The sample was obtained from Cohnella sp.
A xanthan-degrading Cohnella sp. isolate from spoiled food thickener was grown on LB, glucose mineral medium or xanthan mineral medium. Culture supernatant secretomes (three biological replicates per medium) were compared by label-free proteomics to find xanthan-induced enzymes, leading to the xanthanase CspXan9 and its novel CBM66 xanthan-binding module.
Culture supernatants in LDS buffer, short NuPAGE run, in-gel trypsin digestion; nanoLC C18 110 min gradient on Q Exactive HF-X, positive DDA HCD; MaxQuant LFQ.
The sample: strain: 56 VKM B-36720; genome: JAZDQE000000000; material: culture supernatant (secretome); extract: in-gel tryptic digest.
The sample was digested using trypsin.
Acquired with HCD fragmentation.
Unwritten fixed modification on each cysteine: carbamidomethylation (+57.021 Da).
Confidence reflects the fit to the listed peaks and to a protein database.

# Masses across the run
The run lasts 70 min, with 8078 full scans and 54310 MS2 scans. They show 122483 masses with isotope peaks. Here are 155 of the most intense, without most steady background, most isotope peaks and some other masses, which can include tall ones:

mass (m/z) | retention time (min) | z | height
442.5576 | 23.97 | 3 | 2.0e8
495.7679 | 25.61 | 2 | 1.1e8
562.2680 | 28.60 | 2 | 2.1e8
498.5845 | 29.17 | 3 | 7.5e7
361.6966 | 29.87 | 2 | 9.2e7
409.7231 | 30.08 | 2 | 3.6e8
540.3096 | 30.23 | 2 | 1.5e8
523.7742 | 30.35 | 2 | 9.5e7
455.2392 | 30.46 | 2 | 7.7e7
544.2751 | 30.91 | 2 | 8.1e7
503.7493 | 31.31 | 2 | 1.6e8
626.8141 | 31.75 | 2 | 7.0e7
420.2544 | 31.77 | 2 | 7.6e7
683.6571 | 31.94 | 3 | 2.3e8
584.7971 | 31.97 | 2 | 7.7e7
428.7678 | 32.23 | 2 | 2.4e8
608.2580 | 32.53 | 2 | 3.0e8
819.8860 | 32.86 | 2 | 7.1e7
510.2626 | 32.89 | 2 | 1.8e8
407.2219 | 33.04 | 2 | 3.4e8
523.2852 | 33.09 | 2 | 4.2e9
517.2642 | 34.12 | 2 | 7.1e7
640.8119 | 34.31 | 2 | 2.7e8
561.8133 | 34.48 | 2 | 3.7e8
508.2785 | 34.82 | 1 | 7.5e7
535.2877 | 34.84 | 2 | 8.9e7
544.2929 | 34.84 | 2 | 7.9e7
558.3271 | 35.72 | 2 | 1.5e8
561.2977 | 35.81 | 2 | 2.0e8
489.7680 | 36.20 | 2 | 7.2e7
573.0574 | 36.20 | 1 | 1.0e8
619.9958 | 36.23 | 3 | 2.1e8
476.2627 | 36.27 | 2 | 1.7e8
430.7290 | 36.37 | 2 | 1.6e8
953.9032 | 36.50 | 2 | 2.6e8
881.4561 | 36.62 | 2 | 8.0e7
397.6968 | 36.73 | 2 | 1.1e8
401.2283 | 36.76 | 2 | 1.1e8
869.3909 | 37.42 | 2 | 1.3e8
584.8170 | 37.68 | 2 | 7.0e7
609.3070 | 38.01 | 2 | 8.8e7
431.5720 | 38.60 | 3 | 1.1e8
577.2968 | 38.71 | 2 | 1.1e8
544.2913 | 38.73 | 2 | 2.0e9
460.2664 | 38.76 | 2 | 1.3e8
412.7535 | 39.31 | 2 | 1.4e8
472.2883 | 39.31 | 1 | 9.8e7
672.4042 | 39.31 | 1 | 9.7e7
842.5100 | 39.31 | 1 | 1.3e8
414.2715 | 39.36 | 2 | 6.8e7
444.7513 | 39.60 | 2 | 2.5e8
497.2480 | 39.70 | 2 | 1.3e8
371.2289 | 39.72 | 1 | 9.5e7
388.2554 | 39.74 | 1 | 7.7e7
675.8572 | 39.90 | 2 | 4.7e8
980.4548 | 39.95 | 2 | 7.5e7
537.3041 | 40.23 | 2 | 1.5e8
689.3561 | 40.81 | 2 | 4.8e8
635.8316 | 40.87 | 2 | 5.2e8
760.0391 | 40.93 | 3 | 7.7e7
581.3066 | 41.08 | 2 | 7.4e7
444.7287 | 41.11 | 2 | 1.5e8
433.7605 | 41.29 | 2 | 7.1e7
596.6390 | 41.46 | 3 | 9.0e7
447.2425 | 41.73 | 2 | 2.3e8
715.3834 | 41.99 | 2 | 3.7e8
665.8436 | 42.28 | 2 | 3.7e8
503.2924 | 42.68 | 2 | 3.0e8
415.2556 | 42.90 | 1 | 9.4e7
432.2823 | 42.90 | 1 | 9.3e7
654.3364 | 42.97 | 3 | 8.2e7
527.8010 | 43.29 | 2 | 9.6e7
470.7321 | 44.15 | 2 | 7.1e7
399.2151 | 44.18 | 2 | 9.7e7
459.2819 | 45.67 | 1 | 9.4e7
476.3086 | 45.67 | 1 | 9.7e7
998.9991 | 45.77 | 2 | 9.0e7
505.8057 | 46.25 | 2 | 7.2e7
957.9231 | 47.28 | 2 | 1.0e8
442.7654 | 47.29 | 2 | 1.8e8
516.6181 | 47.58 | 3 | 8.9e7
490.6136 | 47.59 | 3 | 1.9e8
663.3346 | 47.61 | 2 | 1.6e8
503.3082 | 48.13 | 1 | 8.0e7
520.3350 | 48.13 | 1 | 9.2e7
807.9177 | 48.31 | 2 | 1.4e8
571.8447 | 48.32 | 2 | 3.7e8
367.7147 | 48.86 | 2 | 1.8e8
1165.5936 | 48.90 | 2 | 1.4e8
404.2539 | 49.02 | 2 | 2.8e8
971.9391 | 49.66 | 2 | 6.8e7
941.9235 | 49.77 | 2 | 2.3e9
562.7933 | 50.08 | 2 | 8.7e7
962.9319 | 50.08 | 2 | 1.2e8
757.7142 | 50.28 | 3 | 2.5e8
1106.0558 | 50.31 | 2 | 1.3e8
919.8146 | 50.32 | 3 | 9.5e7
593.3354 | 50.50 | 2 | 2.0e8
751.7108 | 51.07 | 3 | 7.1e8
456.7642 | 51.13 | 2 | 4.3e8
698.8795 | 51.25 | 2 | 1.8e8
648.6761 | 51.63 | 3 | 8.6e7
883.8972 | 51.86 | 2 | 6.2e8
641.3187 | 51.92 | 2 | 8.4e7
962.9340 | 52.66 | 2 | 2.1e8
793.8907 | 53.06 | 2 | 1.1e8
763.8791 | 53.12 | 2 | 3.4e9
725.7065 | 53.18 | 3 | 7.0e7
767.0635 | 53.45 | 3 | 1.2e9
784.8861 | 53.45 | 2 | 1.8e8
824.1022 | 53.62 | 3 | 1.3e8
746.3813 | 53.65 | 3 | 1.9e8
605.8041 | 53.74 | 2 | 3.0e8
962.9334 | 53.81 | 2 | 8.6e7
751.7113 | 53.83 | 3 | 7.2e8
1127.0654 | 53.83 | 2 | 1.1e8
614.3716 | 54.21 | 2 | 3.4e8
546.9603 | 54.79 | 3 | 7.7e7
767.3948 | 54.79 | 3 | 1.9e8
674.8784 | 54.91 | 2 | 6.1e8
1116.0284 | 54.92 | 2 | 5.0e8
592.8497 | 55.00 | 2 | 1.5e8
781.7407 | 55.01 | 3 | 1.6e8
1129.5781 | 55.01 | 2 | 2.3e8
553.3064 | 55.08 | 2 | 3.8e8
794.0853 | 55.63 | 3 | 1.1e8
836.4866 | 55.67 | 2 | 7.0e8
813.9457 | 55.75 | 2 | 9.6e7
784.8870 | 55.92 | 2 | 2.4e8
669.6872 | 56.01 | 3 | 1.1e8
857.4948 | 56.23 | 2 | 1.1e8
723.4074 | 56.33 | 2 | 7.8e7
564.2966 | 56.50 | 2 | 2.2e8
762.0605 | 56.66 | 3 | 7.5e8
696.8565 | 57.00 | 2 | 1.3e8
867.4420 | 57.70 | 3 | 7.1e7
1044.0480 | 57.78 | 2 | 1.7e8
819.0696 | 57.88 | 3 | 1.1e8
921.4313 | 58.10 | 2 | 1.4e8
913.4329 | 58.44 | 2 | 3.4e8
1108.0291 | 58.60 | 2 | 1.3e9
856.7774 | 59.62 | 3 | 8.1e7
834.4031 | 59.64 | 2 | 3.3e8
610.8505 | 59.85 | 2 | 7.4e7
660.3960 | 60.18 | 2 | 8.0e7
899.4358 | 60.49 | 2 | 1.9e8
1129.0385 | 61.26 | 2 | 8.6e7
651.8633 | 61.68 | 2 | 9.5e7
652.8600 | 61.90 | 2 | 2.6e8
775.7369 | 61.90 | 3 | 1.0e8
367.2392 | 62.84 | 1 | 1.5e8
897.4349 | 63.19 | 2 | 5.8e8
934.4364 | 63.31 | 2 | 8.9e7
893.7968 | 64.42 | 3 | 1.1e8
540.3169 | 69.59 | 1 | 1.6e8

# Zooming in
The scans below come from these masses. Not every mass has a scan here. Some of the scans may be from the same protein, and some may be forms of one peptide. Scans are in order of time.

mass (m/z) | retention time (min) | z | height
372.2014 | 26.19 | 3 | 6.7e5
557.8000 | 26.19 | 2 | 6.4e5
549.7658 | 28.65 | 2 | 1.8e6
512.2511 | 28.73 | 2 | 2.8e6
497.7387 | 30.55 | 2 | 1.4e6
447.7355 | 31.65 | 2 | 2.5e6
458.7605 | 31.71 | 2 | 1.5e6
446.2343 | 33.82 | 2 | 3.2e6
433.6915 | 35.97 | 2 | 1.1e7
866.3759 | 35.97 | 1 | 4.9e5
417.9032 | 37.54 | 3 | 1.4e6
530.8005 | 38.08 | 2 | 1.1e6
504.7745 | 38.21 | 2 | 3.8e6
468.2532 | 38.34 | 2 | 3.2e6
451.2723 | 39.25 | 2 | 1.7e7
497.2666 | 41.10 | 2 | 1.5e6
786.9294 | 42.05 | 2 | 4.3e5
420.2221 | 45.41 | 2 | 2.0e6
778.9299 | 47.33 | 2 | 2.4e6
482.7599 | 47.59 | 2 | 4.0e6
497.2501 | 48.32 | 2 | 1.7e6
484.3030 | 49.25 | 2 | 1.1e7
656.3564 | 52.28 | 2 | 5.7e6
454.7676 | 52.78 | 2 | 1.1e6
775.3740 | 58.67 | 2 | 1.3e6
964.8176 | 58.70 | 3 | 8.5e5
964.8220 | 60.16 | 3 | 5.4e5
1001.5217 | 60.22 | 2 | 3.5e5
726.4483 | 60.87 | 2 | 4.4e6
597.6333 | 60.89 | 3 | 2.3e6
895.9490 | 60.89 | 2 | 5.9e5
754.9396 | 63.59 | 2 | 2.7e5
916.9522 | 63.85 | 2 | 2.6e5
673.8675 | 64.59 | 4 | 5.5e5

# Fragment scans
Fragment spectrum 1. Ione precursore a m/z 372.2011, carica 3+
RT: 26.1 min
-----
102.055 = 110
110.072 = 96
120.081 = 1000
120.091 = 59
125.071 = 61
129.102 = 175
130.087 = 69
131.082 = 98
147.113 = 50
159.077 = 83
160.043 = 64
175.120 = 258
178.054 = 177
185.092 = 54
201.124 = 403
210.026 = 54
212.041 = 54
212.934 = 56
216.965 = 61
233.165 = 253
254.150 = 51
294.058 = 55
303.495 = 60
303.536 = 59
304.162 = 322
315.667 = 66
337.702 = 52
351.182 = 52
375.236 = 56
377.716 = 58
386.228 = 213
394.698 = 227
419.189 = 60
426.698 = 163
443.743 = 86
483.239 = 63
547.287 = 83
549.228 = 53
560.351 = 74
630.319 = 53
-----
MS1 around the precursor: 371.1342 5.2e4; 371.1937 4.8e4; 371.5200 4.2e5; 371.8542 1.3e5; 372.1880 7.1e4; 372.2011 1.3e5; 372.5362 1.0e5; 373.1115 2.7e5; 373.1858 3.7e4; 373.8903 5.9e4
Match: DIDPNGKVTR - firm
Peak labels: 175.120: y1, 375.236: y3, 560.351: y5, 337.702: y6^2, 386.228: y7^2, 443.743: y8^2, 377.716: y7-NH3^2, 201.124: a2

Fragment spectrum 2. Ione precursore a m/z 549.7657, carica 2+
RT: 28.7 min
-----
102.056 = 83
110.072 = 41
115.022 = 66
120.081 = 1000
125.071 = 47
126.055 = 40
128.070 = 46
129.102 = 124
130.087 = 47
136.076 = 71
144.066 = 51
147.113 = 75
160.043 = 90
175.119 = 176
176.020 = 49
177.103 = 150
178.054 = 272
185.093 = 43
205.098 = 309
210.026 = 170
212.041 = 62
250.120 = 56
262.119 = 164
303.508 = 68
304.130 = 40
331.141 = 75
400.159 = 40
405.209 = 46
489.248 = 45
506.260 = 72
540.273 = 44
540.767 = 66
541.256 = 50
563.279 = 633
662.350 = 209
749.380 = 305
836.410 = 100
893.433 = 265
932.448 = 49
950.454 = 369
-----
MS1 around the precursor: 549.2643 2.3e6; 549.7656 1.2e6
Match: FGGSSVGTTER via the M+1 peak - firm
Peak labels: 175.119: y1, 405.209: y3, 506.260: y4, 563.279: y5, 662.350: y6, 749.380: y7, 836.410: y8, 893.433: y9, 950.454: y10, 205.098: b2, 262.119: b3, 932.448: y10-H2O, 331.141: b4-H2O, 177.103: a2, 102.056: imm. E, 120.081: imm. F

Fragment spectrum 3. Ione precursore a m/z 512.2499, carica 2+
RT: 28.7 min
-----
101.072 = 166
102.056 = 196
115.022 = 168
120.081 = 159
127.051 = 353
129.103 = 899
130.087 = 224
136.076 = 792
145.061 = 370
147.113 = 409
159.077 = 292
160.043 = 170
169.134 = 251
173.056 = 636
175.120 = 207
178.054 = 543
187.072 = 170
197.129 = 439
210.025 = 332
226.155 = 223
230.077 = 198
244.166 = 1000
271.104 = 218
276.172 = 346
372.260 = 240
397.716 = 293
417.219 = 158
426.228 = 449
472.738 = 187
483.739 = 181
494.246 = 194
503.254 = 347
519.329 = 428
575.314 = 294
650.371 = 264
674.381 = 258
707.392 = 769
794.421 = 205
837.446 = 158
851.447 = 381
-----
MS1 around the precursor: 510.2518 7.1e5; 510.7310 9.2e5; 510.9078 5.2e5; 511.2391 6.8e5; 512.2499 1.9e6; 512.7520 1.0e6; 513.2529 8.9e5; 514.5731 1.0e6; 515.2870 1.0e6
Match: GDGSGMFKPK - firm
Peak labels: 147.113: y1, 244.166: y2, 372.260: y3, 519.329: y4, 650.371: y5, 707.392: y6, 794.421: y7, 397.716: y7^2, 851.447: y8, 426.228: y8^2, 483.739: y9^2, 173.056: b2, 230.077: b3, 129.103: y1-H2O, 130.087: y1-NH3, 226.155: y2-H2O, 417.219: y8-H2O^2, 145.061: a2, 276.172: int(FK), 120.081: imm. F

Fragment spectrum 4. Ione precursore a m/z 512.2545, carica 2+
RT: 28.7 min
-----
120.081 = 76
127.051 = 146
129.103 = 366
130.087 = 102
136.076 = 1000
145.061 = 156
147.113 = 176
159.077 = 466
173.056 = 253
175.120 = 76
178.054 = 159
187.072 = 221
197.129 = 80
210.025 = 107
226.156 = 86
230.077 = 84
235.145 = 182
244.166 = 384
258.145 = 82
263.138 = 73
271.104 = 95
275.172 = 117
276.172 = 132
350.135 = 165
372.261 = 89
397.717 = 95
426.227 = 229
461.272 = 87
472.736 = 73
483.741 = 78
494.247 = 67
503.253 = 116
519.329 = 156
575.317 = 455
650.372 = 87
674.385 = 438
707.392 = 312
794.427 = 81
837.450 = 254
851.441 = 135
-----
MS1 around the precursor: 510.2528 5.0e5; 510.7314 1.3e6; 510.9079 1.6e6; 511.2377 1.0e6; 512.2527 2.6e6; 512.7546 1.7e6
The same precursor as scan 3 and at about the same time. Recurring here: scan 3's y4, y5, y6, y7, y7^2, y8, y8^2 and y9^2.
Match: GDGSGMFKPK - firm
Peak labels: 147.113: y1, 244.166: y2, 372.261: y3, 519.329: y4, 650.372: y5, 707.392: y6, 794.427: y7, 397.717: y7^2, 851.441: y8, 426.227: y8^2, 483.741: y9^2, 173.056: b2, 230.077: b3, 129.103: y1-H2O, 130.087: y1-NH3, 226.156: y2-H2O, 145.061: a2, 120.081: imm. F

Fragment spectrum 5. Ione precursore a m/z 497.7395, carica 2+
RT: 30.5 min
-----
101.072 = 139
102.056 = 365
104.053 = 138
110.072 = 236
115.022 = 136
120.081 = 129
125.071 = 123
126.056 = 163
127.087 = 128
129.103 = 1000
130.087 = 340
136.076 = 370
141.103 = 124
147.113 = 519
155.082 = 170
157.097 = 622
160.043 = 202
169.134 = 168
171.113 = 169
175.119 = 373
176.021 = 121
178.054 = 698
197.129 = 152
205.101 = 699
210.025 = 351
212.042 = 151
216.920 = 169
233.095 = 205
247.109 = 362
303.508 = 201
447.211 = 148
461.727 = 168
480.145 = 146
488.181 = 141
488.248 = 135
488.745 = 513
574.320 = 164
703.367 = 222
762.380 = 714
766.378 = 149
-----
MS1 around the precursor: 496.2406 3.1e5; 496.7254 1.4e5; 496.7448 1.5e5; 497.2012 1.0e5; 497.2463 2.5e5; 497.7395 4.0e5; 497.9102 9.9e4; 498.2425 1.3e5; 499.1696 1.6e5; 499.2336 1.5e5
Match: TMDDWAKK - tentative
Peak labels: 147.113: y1, 762.380: y6, 447.211: y7^2, 233.095: b2, 129.103: y1-H2O, 130.087: y1-NH3, 205.101: a2, 488.181: int(DDWA), 104.053: imm. M

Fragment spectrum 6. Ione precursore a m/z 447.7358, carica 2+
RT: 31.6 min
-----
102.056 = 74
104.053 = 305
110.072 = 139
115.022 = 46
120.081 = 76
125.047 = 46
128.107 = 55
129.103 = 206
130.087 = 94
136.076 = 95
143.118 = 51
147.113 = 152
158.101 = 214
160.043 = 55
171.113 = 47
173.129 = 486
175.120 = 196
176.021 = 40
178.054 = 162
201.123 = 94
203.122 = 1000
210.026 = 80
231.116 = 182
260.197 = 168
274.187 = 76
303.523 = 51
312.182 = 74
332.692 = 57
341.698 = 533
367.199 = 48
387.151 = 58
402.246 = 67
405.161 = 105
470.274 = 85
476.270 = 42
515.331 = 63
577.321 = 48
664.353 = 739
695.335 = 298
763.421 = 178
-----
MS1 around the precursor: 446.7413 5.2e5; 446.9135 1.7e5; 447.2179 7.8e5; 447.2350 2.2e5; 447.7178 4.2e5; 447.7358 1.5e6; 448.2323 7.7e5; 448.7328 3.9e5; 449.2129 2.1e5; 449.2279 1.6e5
Match: MVSTSEIK - firm
Peak labels: 147.113: y1, 260.197: y2, 476.270: y4, 577.321: y5, 664.353: y6, 763.421: y7, 231.116: b2, 129.103: y1-H2O, 130.087: y1-NH3, 203.122: a2, 405.161: int(STSE), 102.056: imm. E, 104.053: imm. M

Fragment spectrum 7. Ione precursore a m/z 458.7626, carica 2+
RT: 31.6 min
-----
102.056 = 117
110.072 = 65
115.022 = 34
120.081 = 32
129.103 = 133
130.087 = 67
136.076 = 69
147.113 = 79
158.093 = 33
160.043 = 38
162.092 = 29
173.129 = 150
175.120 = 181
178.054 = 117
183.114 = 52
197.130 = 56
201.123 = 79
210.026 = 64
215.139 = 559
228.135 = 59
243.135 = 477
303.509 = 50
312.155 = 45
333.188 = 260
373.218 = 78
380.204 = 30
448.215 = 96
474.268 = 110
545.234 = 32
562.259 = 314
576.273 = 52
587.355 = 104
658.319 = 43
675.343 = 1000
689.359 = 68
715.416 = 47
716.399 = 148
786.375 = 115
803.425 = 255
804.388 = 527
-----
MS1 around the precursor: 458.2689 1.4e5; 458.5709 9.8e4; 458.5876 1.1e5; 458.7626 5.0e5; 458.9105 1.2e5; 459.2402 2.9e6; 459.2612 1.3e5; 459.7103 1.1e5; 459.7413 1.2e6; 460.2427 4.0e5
Match: ISEITPTR - firm
Peak labels: 175.120: y1, 373.218: y3, 474.268: y4, 587.355: y5, 716.399: y6, 803.425: y7, 201.123: b2, 158.093: y1-NH3, 183.114: b2-H2O, 312.155: b3-H2O, 173.129: a2, 102.056: imm. E

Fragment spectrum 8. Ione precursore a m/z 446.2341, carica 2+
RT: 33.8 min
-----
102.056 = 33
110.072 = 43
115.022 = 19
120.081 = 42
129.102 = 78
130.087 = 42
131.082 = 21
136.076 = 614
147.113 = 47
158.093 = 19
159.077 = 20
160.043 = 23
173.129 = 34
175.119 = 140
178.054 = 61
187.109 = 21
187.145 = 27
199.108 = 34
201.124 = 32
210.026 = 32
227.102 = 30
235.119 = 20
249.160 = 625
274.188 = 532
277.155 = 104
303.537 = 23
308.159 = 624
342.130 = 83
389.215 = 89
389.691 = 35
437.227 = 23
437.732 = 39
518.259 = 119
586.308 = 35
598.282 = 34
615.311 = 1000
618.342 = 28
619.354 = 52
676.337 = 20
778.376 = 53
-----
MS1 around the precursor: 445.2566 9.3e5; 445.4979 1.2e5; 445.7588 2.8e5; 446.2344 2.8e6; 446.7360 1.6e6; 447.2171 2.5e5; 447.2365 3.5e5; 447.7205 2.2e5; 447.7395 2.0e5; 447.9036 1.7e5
Match: IYPEDVR - firm
Peak labels: 175.119: y1, 274.188: y2, 389.215: y3, 518.259: y4, 615.311: y5, 308.159: y5^2, 778.376: y6, 389.691: y6^2, 277.155: b2, 158.093: y1-NH3, 598.282: y5-NH3, 249.160: a2, 437.227: p-H2O^2, 199.108: int(PE-CO), 227.102: int(PE), 342.130: int(PED), 102.056: imm. E, 136.076: imm. Y

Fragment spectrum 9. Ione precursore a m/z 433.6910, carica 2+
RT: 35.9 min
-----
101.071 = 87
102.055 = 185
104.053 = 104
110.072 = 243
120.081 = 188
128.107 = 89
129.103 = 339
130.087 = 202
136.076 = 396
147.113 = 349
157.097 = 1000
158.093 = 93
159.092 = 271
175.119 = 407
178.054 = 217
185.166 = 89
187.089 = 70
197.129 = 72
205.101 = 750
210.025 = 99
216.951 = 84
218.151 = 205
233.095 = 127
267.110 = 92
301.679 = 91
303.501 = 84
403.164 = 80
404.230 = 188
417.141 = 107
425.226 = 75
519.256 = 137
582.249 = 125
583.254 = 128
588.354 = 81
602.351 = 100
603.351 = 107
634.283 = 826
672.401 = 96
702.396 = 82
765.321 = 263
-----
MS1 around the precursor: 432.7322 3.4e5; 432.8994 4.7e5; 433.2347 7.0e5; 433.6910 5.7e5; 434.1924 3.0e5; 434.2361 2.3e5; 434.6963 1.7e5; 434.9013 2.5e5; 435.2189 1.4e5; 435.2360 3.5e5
Match: TMDDWAK - firm
Peak labels: 147.113: y1, 218.151: y2, 404.230: y3, 519.256: y4, 634.283: y5, 765.321: y6, 233.095: b2, 129.103: y1-H2O, 130.087: y1-NH3, 205.101: a2, 417.141: int(DDW), 104.053: imm. M, 159.092: imm. W

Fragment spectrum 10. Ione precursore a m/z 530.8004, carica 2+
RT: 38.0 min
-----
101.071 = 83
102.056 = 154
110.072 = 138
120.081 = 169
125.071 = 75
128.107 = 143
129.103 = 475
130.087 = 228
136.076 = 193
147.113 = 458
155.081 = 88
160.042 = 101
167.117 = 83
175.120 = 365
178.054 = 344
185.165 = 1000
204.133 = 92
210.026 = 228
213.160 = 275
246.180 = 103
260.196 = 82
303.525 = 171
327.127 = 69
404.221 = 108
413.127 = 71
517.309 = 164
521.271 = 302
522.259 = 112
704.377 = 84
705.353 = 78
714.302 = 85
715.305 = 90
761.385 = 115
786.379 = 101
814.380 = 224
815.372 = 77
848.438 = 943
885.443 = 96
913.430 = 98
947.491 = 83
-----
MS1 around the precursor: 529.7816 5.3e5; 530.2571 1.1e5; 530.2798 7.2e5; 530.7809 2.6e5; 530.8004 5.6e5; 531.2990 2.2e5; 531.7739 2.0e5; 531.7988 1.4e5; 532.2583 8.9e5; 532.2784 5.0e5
Match: LVSGDETVLK - firm
Peak labels: 147.113: y1, 260.196: y2, 704.377: y6, 848.438: y8, 947.491: y9, 213.160: b2, 129.103: y1-H2O, 130.087: y1-NH3, 185.165: a2, 102.056: imm. E

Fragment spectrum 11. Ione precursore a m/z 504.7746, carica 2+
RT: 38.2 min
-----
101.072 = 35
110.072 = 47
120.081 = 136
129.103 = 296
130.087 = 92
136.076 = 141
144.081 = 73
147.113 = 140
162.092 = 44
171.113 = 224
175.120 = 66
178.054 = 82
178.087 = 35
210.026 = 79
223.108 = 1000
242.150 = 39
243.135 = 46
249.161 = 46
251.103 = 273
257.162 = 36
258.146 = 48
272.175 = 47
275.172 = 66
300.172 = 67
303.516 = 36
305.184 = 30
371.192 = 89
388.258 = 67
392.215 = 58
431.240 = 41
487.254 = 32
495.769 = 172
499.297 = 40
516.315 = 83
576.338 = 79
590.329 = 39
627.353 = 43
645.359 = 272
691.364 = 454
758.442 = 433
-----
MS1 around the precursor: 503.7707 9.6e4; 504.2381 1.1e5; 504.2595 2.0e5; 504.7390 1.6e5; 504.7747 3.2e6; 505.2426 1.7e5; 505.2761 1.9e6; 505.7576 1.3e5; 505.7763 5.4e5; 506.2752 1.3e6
Match: SYIEQLQK - firm
Peak labels: 147.113: y1, 275.172: y2, 388.258: y3, 516.315: y4, 645.359: y5, 758.442: y6, 251.103: b2, 129.103: y1-H2O, 130.087: y1-NH3, 257.162: y2-H2O, 258.146: y2-NH3, 627.353: y5-H2O, 223.108: a2, 495.769: p-H2O^2, 242.150: int(QL), 243.135: int(IE), 371.192: int(IEQ), 101.072: imm. Q, 136.076: imm. Y

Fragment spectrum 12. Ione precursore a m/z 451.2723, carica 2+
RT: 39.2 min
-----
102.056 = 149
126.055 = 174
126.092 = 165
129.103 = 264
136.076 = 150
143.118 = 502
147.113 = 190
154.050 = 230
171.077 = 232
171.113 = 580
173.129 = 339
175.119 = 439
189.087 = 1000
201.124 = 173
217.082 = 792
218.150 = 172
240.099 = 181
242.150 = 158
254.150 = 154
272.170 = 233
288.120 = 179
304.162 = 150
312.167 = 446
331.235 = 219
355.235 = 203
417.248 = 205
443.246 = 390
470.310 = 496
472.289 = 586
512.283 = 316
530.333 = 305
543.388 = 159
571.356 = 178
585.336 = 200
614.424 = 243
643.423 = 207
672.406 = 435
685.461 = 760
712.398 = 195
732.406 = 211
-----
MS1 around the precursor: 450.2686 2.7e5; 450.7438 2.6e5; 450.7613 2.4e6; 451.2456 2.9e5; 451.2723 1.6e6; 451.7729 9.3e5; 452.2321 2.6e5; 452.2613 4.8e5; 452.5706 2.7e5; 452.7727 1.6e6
Match: SEAAVILAK - firm
Peak labels: 147.113: y1, 218.150: y2, 331.235: y3, 543.388: y5, 614.424: y6, 685.461: y7, 217.082: b2, 288.120: b3, 129.103: y1-H2O, 201.124: y2-NH3, 189.087: a2, 242.150: int(AAV), 355.235: int(AAVI), 102.056: imm. E

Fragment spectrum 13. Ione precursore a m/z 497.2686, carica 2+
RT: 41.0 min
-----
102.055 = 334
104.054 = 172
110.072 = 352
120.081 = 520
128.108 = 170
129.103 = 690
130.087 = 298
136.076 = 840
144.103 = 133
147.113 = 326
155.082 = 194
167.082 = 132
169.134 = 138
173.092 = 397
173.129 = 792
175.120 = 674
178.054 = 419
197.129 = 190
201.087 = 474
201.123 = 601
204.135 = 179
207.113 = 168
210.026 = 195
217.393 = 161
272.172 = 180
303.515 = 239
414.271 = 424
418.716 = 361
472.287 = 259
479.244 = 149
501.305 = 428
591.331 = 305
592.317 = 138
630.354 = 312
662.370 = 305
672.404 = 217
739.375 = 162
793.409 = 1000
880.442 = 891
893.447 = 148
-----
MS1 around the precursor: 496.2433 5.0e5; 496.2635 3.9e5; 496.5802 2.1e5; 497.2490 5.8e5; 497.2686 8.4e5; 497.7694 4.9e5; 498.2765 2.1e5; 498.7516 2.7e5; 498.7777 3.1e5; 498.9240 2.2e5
Match: ISYESPLGK - firm
Peak labels: 147.113: y1, 204.135: y2, 414.271: y4, 501.305: y5, 630.354: y6, 793.409: y7, 880.442: y8, 201.123: b2, 129.103: y1-H2O, 130.087: y1-NH3, 173.129: a2, 102.055: imm. E, 136.076: imm. Y

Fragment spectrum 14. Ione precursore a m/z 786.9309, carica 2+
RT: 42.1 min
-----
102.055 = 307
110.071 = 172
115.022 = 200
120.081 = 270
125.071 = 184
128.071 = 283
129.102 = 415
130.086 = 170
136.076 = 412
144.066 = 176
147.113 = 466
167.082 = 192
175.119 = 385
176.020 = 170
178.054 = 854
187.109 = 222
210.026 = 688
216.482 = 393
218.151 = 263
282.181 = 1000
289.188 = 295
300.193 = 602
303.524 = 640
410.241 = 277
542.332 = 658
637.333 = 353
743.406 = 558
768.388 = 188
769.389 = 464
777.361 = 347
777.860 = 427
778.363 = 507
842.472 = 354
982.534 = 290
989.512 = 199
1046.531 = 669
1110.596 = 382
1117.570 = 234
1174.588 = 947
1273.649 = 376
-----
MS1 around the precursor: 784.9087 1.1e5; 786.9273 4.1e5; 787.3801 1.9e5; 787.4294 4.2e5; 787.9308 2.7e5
Match: VSIVGAGM(ox)VSNPGVAAK - firm
Peak labels: 147.113: y1, 218.151: y2, 289.188: y3, 542.332: y6, 743.406: y8, 842.472: y9, 989.512: y10, 1046.531: y11, 1117.570: y12, 1174.588: y13, 1273.649: y14, 637.333: y14^2, 187.109: b2, 300.193: b3, 129.102: y1-H2O, 130.086: y1-NH3, 982.534: y11-CH4SO, 1110.596: y13-CH4SO, 282.181: b3-H2O

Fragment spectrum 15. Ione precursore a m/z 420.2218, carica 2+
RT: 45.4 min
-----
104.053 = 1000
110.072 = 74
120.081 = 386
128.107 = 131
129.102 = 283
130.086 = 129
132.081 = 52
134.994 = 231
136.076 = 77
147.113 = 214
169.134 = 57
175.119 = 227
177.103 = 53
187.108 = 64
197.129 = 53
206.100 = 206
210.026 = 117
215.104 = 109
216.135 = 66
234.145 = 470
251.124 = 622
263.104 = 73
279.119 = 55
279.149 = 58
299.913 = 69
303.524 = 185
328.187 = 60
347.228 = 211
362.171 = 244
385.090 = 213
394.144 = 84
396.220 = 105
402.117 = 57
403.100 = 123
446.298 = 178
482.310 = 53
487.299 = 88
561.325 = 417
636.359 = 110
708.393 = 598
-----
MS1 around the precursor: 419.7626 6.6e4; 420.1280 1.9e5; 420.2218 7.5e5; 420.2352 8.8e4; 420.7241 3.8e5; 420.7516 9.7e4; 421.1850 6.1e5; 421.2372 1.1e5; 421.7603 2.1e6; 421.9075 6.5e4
Match: MFDVISK - firm
Peak labels: 147.113: y1, 234.145: y2, 347.228: y3, 446.298: y4, 561.325: y5, 708.393: y6, 279.119: b2, 394.144: b3, 129.102: y1-H2O, 130.086: y1-NH3, 216.135: y2-H2O, 251.124: a2, 187.108: int(DV-CO), 215.104: int(DV), 263.104: int(FD), 328.187: int(DVI), 362.171: int(FDV), 104.053: imm. M, 120.081: imm. F

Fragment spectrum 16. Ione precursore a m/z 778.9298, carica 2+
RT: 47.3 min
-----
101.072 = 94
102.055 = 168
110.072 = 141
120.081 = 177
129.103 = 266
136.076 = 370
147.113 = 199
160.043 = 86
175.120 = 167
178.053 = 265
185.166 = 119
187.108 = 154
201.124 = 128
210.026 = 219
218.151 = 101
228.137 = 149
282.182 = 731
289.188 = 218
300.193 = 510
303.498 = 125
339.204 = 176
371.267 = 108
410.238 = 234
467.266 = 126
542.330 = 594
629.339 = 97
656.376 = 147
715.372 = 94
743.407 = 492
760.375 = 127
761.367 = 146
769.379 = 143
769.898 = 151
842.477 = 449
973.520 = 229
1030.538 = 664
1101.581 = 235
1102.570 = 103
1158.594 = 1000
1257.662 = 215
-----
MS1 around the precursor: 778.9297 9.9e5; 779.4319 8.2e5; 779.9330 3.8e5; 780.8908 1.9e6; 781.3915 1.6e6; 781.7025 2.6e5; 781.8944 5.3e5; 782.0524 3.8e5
Compared with scan 14, the neutral mass is about 16.00 Da lighter. The peaks in common include scan 14's b2, b3, y1, y2, y3, y6, y8 and y9. Moved by the same mass: scan 14's y10 to 973.520, y11 to 1030.538, y12 to 1101.581, y13 to 1158.594, y14 to 1257.662.
Match: VSIVGAGMVSNPGVAAK - firm
Peak labels: 147.113: y1, 218.151: y2, 289.188: y3, 542.330: y6, 656.376: y7, 743.407: y8, 842.477: y9, 973.520: y10, 1030.538: y11, 1101.581: y12, 1158.594: y13, 1257.662: y14, 629.339: y14^2, 187.108: b2, 300.193: b3, 715.372: b8, 129.103: y1-H2O, 201.124: y2-NH3, 282.182: b3-H2O, 228.137: int(VGA)

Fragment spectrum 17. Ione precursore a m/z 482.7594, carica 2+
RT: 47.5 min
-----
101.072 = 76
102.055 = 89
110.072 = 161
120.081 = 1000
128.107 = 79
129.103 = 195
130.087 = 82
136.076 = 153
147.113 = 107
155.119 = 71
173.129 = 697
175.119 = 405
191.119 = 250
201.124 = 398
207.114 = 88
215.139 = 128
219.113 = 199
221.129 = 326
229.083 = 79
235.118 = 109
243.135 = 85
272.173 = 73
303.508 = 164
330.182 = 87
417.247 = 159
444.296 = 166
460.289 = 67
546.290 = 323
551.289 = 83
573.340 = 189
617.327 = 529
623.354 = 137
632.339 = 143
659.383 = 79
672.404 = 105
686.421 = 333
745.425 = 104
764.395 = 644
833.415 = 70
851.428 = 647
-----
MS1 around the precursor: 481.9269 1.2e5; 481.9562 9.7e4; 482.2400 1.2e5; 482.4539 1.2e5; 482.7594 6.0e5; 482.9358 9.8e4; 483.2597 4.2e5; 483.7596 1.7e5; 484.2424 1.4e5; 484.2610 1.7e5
Match: LSFAEIER - firm
Peak labels: 175.119: y1, 417.247: y3, 546.290: y4, 617.327: y5, 764.395: y6, 851.428: y7, 201.124: b2, 833.415: y7-H2O, 330.182: b3-H2O, 173.129: a2, 191.119: int(FA-CO), 215.139: int(EI-CO), 219.113: int(FA), 243.135: int(EI), 102.055: imm. E, 120.081: imm. F

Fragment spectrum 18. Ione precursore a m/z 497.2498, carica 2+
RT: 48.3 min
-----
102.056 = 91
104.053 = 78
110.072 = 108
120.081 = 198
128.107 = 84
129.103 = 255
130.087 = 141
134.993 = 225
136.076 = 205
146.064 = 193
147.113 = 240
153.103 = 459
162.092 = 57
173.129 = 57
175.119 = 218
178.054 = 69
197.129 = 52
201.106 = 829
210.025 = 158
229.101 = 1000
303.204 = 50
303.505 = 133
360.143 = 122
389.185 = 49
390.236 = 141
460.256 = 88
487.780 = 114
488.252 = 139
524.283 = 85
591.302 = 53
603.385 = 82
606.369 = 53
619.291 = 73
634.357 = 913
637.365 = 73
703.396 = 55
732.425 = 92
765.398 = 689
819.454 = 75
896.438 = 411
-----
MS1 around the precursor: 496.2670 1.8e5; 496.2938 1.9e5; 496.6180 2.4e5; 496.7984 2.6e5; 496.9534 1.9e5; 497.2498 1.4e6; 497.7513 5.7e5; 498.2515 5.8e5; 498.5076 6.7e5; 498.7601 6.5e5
Match: PMMPFSGVK - firm
Peak labels: 147.113: y1, 303.204: y3, 390.236: y4, 634.357: y6, 765.398: y7, 896.438: y8, 229.101: b2, 360.143: b3, 129.103: y1-H2O, 130.087: y1-NH3, 201.106: a2, 389.185: int(PFSG), 488.252: int(PFSGV), 104.053: imm. M, 120.081: imm. F

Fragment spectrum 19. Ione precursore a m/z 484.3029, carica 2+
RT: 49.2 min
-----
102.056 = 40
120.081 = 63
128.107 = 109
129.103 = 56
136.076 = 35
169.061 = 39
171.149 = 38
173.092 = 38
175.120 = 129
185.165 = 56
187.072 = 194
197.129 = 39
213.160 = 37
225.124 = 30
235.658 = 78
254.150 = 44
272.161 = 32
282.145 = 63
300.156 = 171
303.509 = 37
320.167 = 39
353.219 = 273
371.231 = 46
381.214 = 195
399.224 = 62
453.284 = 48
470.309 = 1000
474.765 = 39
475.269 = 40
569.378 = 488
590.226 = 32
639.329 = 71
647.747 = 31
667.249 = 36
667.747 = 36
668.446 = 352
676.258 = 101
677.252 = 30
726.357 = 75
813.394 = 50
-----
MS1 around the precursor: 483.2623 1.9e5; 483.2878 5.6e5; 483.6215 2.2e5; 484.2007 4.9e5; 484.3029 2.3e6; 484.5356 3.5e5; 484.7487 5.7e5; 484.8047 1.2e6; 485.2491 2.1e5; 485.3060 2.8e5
Match: EGLVVPVVR - firm
Peak labels: 175.120: y1, 470.309: y4, 235.658: y4^2, 569.378: y5, 668.446: y6, 187.072: b2, 300.156: b3, 399.224: b4, 453.284: y4-NH3, 169.061: b2-H2O, 282.145: b3-H2O, 381.214: b4-H2O, 102.056: a1, 272.161: a3, 371.231: a4, 185.165: int(LV-CO), 197.129: int(VP), 213.160: int(LV)

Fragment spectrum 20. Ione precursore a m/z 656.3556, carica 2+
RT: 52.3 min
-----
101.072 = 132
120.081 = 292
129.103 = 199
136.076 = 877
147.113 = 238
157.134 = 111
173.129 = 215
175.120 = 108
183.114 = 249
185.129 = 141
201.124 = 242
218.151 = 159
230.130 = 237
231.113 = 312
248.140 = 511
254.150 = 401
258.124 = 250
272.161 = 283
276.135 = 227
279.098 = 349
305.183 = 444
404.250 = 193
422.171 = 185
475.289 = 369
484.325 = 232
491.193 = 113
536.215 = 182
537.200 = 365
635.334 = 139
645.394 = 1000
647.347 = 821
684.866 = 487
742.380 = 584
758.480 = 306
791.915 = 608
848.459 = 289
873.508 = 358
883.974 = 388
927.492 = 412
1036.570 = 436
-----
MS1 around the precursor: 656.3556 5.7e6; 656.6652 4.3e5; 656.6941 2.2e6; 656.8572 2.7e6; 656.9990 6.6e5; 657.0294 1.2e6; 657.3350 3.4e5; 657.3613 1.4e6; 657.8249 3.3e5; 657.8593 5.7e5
Match: QFYDIGIAVSAK - firm
Peak labels: 147.113: y1, 218.151: y2, 305.183: y3, 404.250: y4, 475.289: y5, 645.394: y7, 758.480: y8, 873.508: y9, 1036.570: y10, 276.135: b2, 129.103: y1-H2O, 201.124: y2-NH3, 258.124: b2-H2O, 422.171: b3-NH3, 536.215: b4-H2O, 537.200: b4-NH3, 101.072: a1, 248.140: a2, 647.347: p-H2O^2, 157.134: int(IA-CO), 185.129: int(IA), 279.098: int(YD), 120.081: imm. F, 136.076: imm. Y

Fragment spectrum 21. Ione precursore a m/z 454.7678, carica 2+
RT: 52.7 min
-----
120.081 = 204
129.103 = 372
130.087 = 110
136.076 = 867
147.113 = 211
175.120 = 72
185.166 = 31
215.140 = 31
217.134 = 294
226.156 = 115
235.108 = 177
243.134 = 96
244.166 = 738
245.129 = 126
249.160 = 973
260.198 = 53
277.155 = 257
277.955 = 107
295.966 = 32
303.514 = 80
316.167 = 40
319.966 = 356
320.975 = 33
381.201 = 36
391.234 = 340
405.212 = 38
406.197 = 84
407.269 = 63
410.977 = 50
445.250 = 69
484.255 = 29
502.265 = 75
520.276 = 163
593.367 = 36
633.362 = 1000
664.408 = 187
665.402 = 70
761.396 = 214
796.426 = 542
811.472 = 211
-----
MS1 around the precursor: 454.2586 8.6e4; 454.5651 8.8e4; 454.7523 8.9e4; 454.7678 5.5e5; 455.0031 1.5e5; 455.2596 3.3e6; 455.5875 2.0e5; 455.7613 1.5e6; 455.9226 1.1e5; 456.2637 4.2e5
Match: PFASVFLK - firm
Peak labels: 147.113: y1, 260.198: y2, 407.269: y3, 593.367: y5, 664.408: y6, 811.472: y7, 245.129: b2, 316.167: b3, 502.265: b5, 129.103: y1-H2O, 130.087: y1-NH3, 484.255: b5-H2O, 217.134: a2, 120.081: imm. F

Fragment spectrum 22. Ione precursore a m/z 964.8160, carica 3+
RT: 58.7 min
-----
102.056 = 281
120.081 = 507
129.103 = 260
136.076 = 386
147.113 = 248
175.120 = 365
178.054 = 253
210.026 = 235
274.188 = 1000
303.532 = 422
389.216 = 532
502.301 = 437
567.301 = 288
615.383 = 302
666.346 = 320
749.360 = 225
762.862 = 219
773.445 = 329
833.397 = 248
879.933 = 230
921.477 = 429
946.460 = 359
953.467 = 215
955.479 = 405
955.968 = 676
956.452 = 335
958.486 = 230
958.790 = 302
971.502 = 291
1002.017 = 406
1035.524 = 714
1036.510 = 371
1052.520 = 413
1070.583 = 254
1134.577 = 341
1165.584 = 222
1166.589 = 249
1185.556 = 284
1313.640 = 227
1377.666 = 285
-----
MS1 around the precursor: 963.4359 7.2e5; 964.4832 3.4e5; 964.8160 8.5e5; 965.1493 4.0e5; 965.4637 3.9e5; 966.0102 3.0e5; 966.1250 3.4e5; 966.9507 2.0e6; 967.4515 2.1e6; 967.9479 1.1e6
Match: LVEAQHTAAMLTTFNEVDM(ox)SAILDVR via the M+1 peak - good
Peak labels: 175.120: y1, 274.188: y2, 389.216: y3, 502.301: y4, 615.383: y5, 773.445: y7, 1035.524: y9, 1134.577: y10, 1377.666: y12, 762.862: y13^2, 921.477: b9, 1052.520: b10, 1165.584: b11, 1070.583: y10-CH4SO, 749.360: b14-NH3^2, 958.486: p-H2O^3, 958.790: p-NH3^3, 102.056: imm. E, 120.081: imm. F, 1166.589: b11 isotope

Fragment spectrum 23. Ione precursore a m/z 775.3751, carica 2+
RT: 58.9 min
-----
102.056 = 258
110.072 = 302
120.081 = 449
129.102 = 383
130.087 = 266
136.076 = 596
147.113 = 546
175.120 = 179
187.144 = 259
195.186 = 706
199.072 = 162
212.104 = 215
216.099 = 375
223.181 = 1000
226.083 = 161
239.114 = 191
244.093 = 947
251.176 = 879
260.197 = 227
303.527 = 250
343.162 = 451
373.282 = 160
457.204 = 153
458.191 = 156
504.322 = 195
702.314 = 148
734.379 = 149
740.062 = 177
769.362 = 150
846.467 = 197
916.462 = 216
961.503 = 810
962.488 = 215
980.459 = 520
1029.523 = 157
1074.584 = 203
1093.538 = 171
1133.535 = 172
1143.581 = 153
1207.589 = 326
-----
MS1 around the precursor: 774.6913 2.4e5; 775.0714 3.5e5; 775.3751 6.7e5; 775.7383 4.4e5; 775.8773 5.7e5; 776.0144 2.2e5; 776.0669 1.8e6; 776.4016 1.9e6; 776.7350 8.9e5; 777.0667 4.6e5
Match: NEVNLGFM(ox)SFFTK - good
Peak labels: 147.113: y1, 980.459: y8, 1093.538: y9, 1207.589: y10, 244.093: b2, 343.162: b3, 457.204: b4, 129.102: y1-H2O, 130.087: y1-NH3, 916.462: y8-CH4SO, 1143.581: y10-CH4SO, 226.083: b2-H2O, 216.099: a2, 102.056: imm. E, 120.081: imm. F

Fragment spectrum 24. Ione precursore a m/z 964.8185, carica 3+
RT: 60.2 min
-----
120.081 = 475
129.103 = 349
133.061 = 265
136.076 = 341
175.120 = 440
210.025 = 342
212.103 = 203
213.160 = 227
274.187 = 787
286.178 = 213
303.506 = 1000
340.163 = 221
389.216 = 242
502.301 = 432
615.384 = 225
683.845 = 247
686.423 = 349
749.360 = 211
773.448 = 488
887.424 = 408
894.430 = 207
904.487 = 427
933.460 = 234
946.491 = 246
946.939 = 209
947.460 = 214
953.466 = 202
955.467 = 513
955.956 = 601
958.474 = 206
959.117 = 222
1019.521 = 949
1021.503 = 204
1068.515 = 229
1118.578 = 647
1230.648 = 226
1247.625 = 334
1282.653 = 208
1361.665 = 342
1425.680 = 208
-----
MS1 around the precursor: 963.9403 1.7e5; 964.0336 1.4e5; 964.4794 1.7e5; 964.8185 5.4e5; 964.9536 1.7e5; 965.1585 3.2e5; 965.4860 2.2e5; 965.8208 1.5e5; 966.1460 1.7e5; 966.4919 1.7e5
Match: LVEAQHTAAM(ox)LTTFNEVDMSAILDVR via the M+1 peak - firm
Peak labels: 175.120: y1, 274.187: y2, 389.216: y3, 502.301: y4, 615.384: y5, 686.423: y6, 773.448: y7, 904.487: y8, 1019.521: y9, 1118.578: y10, 1247.625: y11, 1361.665: y12, 1021.503: y18^2, 213.160: b2, 1068.515: b10, 1282.653: b12, 887.424: b16^2, 683.845: b13-NH3^2, 958.474: p-H2O^3, 120.081: imm. F

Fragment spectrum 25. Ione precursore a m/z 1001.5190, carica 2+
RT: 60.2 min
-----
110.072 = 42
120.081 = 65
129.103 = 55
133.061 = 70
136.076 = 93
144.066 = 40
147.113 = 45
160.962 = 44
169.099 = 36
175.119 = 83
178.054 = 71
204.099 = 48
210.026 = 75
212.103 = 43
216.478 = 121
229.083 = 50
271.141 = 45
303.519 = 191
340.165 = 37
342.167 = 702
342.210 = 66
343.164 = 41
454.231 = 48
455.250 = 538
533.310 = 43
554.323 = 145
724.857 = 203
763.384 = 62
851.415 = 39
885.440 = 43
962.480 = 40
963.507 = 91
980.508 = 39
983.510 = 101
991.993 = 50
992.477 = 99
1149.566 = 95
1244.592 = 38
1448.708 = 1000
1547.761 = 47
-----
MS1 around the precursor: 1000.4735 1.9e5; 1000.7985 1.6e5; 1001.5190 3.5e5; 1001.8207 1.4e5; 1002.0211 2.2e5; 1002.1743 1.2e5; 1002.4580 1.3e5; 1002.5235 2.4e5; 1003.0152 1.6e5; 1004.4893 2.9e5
Match: (ac)-ADILVPAMGESITEGTISR - firm
Peak labels: 175.119: y1, 533.310: y5, 763.384: y7, 963.507: y9, 1149.566: y11, 1448.708: y14, 724.857: y14^2, 1547.761: y15, 229.083: b2, 342.167: b3, 455.250: b4, 554.323: b5, 169.099: int(PA)

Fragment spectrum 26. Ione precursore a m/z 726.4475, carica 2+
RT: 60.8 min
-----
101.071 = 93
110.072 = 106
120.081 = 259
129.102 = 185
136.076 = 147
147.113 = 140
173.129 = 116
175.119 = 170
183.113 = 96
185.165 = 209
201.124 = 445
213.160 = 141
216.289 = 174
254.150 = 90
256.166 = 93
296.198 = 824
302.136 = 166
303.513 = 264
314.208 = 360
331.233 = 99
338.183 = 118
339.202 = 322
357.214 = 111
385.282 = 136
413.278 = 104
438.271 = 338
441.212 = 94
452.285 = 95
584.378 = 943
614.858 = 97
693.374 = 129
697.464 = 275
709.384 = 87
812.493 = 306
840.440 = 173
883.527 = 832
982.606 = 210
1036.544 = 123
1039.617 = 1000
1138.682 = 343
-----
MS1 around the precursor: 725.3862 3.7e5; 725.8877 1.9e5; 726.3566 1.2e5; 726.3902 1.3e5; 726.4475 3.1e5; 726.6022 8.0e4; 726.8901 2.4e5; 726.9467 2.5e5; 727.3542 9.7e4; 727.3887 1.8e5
Match: ISIVGVADIPGVLAK - firm
Peak labels: 147.113: y1, 331.233: y3, 584.378: y6, 697.464: y7, 812.493: y8, 883.527: y9, 982.606: y10, 1039.617: y11, 1138.682: y12, 201.124: b2, 314.208: b3, 413.278: b4, 129.102: y1-H2O, 183.113: b2-H2O, 296.198: b3-H2O, 452.285: b5-H2O, 173.129: a2, 385.282: a4, 185.165: int(IV-CO), 213.160: int(IV), 254.150: int(PGV), 256.166: int(VGV), 357.214: int(SIVG), 438.271: int(PGVLA)

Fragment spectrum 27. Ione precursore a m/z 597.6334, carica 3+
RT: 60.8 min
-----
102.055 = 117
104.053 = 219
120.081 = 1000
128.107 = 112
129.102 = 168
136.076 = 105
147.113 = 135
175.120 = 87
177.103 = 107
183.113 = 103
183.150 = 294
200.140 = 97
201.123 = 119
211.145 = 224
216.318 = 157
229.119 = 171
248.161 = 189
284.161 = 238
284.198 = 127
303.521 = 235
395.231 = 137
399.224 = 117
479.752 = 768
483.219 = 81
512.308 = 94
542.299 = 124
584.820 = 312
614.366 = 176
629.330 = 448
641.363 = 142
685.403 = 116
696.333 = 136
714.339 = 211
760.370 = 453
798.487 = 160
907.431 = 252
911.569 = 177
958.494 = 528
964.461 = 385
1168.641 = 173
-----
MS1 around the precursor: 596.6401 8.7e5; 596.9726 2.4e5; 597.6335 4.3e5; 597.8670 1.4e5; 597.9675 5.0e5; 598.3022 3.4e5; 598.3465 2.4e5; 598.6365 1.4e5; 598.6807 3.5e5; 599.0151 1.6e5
Match: EKNEVNLGFMSFFTK - firm
Peak labels: 147.113: y1, 248.161: y2, 395.231: y3, 542.299: y4, 629.330: y5, 760.370: y6, 907.431: y7, 964.461: y8, 714.339: b6, 129.102: y1-H2O, 483.219: b4-H2O, 696.333: b6-H2O, 102.055: a1, 201.123: int(EV-CO), 229.119: int(EV), 104.053: imm. M, 120.081: imm. F

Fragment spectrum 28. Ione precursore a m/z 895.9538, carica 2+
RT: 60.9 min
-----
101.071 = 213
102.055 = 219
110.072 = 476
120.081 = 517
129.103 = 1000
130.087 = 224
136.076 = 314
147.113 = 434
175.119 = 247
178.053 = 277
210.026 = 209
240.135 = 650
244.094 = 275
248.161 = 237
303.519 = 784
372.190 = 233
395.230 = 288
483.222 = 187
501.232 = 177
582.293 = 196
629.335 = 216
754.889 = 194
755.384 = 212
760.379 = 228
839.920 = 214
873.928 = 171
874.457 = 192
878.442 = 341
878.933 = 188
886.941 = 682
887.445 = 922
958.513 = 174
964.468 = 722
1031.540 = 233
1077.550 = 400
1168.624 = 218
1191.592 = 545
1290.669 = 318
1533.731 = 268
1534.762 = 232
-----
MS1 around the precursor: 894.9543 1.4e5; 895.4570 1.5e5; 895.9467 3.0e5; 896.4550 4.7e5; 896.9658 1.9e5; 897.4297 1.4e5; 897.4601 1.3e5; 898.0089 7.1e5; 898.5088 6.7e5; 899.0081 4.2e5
The same neutral mass as scan 27, at another charge and at about the same time. The peaks in common include that scan's y1, y2, y3, y5, y6 and y8.
Match: EKNEVNLGFMSFFTK - good
Peak labels: 147.113: y1, 248.161: y2, 395.230: y3, 629.335: y5, 760.379: y6, 964.468: y8, 1077.550: y9, 1191.592: y10, 1290.669: y11, 1533.731: y13, 372.190: b3, 501.232: b4, 1031.540: b9, 129.103: y1-H2O, 130.087: y1-NH3, 240.135: b2-H2O, 483.222: b4-H2O, 582.293: b5-H2O, 102.055: a1, 886.941: p-H2O^2, 887.445: p-NH3^2, 244.094: int(NE), 120.081: imm. F

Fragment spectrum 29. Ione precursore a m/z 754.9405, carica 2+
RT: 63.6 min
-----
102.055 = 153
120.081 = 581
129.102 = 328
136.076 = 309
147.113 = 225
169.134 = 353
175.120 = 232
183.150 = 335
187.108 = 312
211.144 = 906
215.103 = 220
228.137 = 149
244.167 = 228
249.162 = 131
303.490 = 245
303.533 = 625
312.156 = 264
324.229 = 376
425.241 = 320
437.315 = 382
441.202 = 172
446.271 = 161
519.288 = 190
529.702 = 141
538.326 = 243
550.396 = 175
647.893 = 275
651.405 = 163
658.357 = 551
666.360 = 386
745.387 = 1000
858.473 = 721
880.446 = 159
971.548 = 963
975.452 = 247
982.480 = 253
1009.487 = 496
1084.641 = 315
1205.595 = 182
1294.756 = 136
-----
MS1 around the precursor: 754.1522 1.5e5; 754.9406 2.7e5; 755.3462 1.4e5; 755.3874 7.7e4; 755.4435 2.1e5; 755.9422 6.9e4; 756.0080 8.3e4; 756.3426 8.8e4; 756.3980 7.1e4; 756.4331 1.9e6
Match: DVPLILLSPDTLGR - firm
Peak labels: 175.120: y1, 446.271: y4, 658.357: y6, 745.387: y7, 858.473: y8, 971.548: y9, 1084.641: y10, 647.893: y12^2, 215.103: b2, 312.156: b3, 425.241: b4, 538.326: b5, 651.405: b6, 187.108: a2, 183.150: int(PL-CO), 211.144: int(PL), 324.229: int(PLI), 437.315: int(PLIL), 550.396: int(PLILL)

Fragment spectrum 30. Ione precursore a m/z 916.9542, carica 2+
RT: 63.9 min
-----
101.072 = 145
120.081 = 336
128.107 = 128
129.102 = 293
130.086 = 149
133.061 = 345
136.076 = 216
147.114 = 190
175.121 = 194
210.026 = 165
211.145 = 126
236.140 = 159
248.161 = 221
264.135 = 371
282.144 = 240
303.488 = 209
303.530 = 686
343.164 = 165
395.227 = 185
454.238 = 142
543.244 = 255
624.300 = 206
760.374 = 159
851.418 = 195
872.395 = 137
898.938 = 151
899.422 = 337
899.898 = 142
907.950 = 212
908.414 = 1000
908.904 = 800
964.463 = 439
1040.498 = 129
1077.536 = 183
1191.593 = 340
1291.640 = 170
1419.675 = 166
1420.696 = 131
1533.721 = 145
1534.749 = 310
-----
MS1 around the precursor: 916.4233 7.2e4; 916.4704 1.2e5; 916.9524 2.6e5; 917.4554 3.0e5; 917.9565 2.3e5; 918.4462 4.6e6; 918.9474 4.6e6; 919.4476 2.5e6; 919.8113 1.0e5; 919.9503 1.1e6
Compared with scan 28, the neutral mass is about 42.00 Da heavier. The peaks in common include scan 28's y1, y2, y3, y6, y8, y9, y10 and y13. Moved by the same mass: that scan's b4 to 543.244.
Match: (ac)-EKNEVNLGFMSFFTK - good
Peak labels: 147.114: y1, 248.161: y2, 395.227: y3, 760.374: y6, 964.463: y8, 1077.536: y9, 1191.593: y10, 1419.675: y12, 1533.721: y13, 543.244: b4, 129.102: y1-H2O, 130.086: y1-NH3, 282.144: b2-H2O, 624.300: b5-H2O, 851.418: b7-H2O, 907.950: p-H2O^2, 343.164: int(NEV), 120.081: imm. F

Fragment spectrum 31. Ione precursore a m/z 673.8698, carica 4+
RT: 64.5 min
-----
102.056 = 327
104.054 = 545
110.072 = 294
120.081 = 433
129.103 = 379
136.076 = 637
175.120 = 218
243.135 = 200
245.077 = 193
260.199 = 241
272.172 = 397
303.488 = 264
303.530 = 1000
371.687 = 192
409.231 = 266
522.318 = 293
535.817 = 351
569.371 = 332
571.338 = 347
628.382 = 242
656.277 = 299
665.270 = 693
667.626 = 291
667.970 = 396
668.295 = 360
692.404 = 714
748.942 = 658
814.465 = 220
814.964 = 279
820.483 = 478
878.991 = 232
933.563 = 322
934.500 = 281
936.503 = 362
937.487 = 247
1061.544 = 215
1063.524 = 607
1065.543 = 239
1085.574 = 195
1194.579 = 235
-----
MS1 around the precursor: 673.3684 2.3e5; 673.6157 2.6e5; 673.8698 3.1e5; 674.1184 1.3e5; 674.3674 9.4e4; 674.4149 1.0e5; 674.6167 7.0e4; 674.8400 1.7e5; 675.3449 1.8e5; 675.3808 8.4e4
Match: KLDVISYDEMLELAHLGAAVLHPR via the M+2 peak - firm
Peak labels: 175.120: y1, 272.172: y2, 409.231: y3, 522.318: y4, 820.483: y8, 933.563: y9, 535.817: y10^2, 571.338: y11^2, 692.404: y13^2, 748.942: y14^2, 814.465: y15^2, 878.991: y16^2, 936.503: y17^2, 1061.544: y19^2, 569.371: b5, 934.500: b8, 1063.524: b9, 1194.579: b10, 243.135: int(LE), 245.077: int(DE), 102.056: imm. E, 104.054: imm. M, 110.072: imm. H, 136.076: imm. Y, 814.964: y15^2 isotope

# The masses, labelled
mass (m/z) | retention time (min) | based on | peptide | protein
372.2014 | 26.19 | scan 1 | DIDPNGKVTR | S-layer homology domain-containing protein (A0ABT6TI58)
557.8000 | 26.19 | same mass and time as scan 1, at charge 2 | DIDPNGKVTR | S-layer homology domain-containing protein (A0ABT6TI58)
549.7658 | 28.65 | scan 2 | FGGSSVGTTER via the M+1 peak | Aspartokinase (A0ABT6TFK0)
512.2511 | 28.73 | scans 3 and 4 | GDGSGMFKPK | S-layer homology domain-containing protein (A0ABT6TI58)
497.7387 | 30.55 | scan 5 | TMDDWAKK (uncertain) | Arabinogalactan oligomer/maltooligosaccharide transport system substrate-binding protein (A0A3D9KPF1), if the peptide is right
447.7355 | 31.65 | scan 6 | MVSTSEIK | Aspartokinase (A0ABT6TFK0)
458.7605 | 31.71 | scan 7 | ISEITPTR | Aspartokinase (A0ABT6TFK0)
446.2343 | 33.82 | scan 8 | IYPEDVR | odhB
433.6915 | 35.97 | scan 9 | TMDDWAK | Arabinogalactan oligomer/maltooligosaccharide transport system substrate-binding protein (A0A3D9KPF1)
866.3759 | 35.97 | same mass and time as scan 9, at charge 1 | TMDDWAK | Arabinogalactan oligomer/maltooligosaccharide transport system substrate-binding protein (A0A3D9KPF1)
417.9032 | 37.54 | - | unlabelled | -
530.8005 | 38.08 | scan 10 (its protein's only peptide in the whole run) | LVSGDETVLK | Ribosomal L7Ae/L30e/S12e/Gadd45 family protein (A0ABT6TH57) (rests on one peptide)
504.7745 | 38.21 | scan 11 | SYIEQLQK | S-layer homology domain-containing protein (A0ABT6TI58)
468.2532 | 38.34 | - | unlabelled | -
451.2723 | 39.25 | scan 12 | SEAAVILAK | S-layer homology domain-containing protein (A0ABT6TI58)
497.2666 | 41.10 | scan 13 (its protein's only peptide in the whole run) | ISYESPLGK | greA (rests on one peptide)
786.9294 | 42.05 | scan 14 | VSIVGAGM(ox)VSNPGVAAK | Aspartokinase (A0ABT6TFK0)
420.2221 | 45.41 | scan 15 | MFDVISK | Aspartokinase (A0ABT6TFK0)
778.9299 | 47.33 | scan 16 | VSIVGAGMVSNPGVAAK | Aspartokinase (A0ABT6TFK0)
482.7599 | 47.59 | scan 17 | LSFAEIER | odhB
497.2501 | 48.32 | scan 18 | PMMPFSGVK | Arabinogalactan oligomer/maltooligosaccharide transport system substrate-binding protein (A0A3D9KPF1)
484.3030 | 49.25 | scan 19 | EGLVVPVVR | odhB
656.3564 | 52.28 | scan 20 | QFYDIGIAVSAK | odhB
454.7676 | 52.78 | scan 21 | PFASVFLK | Arabinogalactan oligomer/maltooligosaccharide transport system substrate-binding protein (A0A3D9KPF1)
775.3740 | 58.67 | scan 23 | NEVNLGFM(ox)SFFTK | odhB
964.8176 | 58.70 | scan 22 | LVEAQHTAAMLTTFNEVDM(ox)SAILDVR via the M+1 peak | odhB
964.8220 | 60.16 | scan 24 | LVEAQHTAAM(ox)LTTFNEVDMSAILDVR via the M+1 peak | odhB
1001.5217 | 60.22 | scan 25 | (ac)-ADILVPAMGESITEGTISR | odhB
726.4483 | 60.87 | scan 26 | ISIVGVADIPGVLAK | Aspartokinase (A0ABT6TFK0)
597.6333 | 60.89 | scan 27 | EKNEVNLGFMSFFTK | odhB
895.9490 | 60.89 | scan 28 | EKNEVNLGFMSFFTK | odhB
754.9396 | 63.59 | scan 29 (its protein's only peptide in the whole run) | DVPLILLSPDTLGR | DNA-binding transcriptional LysR family regulator (A0A3D9JNC3) (rests on one peptide)
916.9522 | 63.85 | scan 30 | (ac)-EKNEVNLGFMSFFTK | odhB
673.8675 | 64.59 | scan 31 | KLDVISYDEMLELAHLGAAVLHPR via the M+2 peak | Aspartokinase (A0ABT6TFK0)

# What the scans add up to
- Scans 1, 3, 4, 11 and 12: 4 peptides of S-layer homology domain-containing protein (KB449_16070, A0ABT6TI58, Cohnella hashimotonis). These scans cover residues 38-45, 51-60, 121-130 and 195-203 of its 309 residues.
- Scans 2, 6, 7, 14, 15, 16, 26 and 31: 7 peptides of Aspartokinase (KB449_10255, A0ABT6TFK0, Cohnella hashimotonis). These scans cover residues 8-18, 113-120, 191-214, 264-278, 342-365 and 372-379 of its 417 residues.
- Scans 8, 17, 19, 20, 22, 23, 24, 25, 27, 28 and 30: 8 peptides of Dihydrolipoyllysine-residue succinyltransferase component of 2-oxoglutarate dehydrogenase complex (odhB, A0ABT6TBZ3, Cohnella hashimotonis). These scans cover residues 2-20, 149-155, 205-230, 239-253, 278-298 and 303-310 of its 420 residues.
- Scans 9, 18 and 21: 3 peptides of Arabinogalactan oligomer/maltooligosaccharide transport system substrate-binding protein (DFP98_102307, A0A3D9KPF1, Cohnella phaseoli). These scans cover residues 323-331, 384-391 and 429-435 of its 445 residues. Scan 5 may belong here too.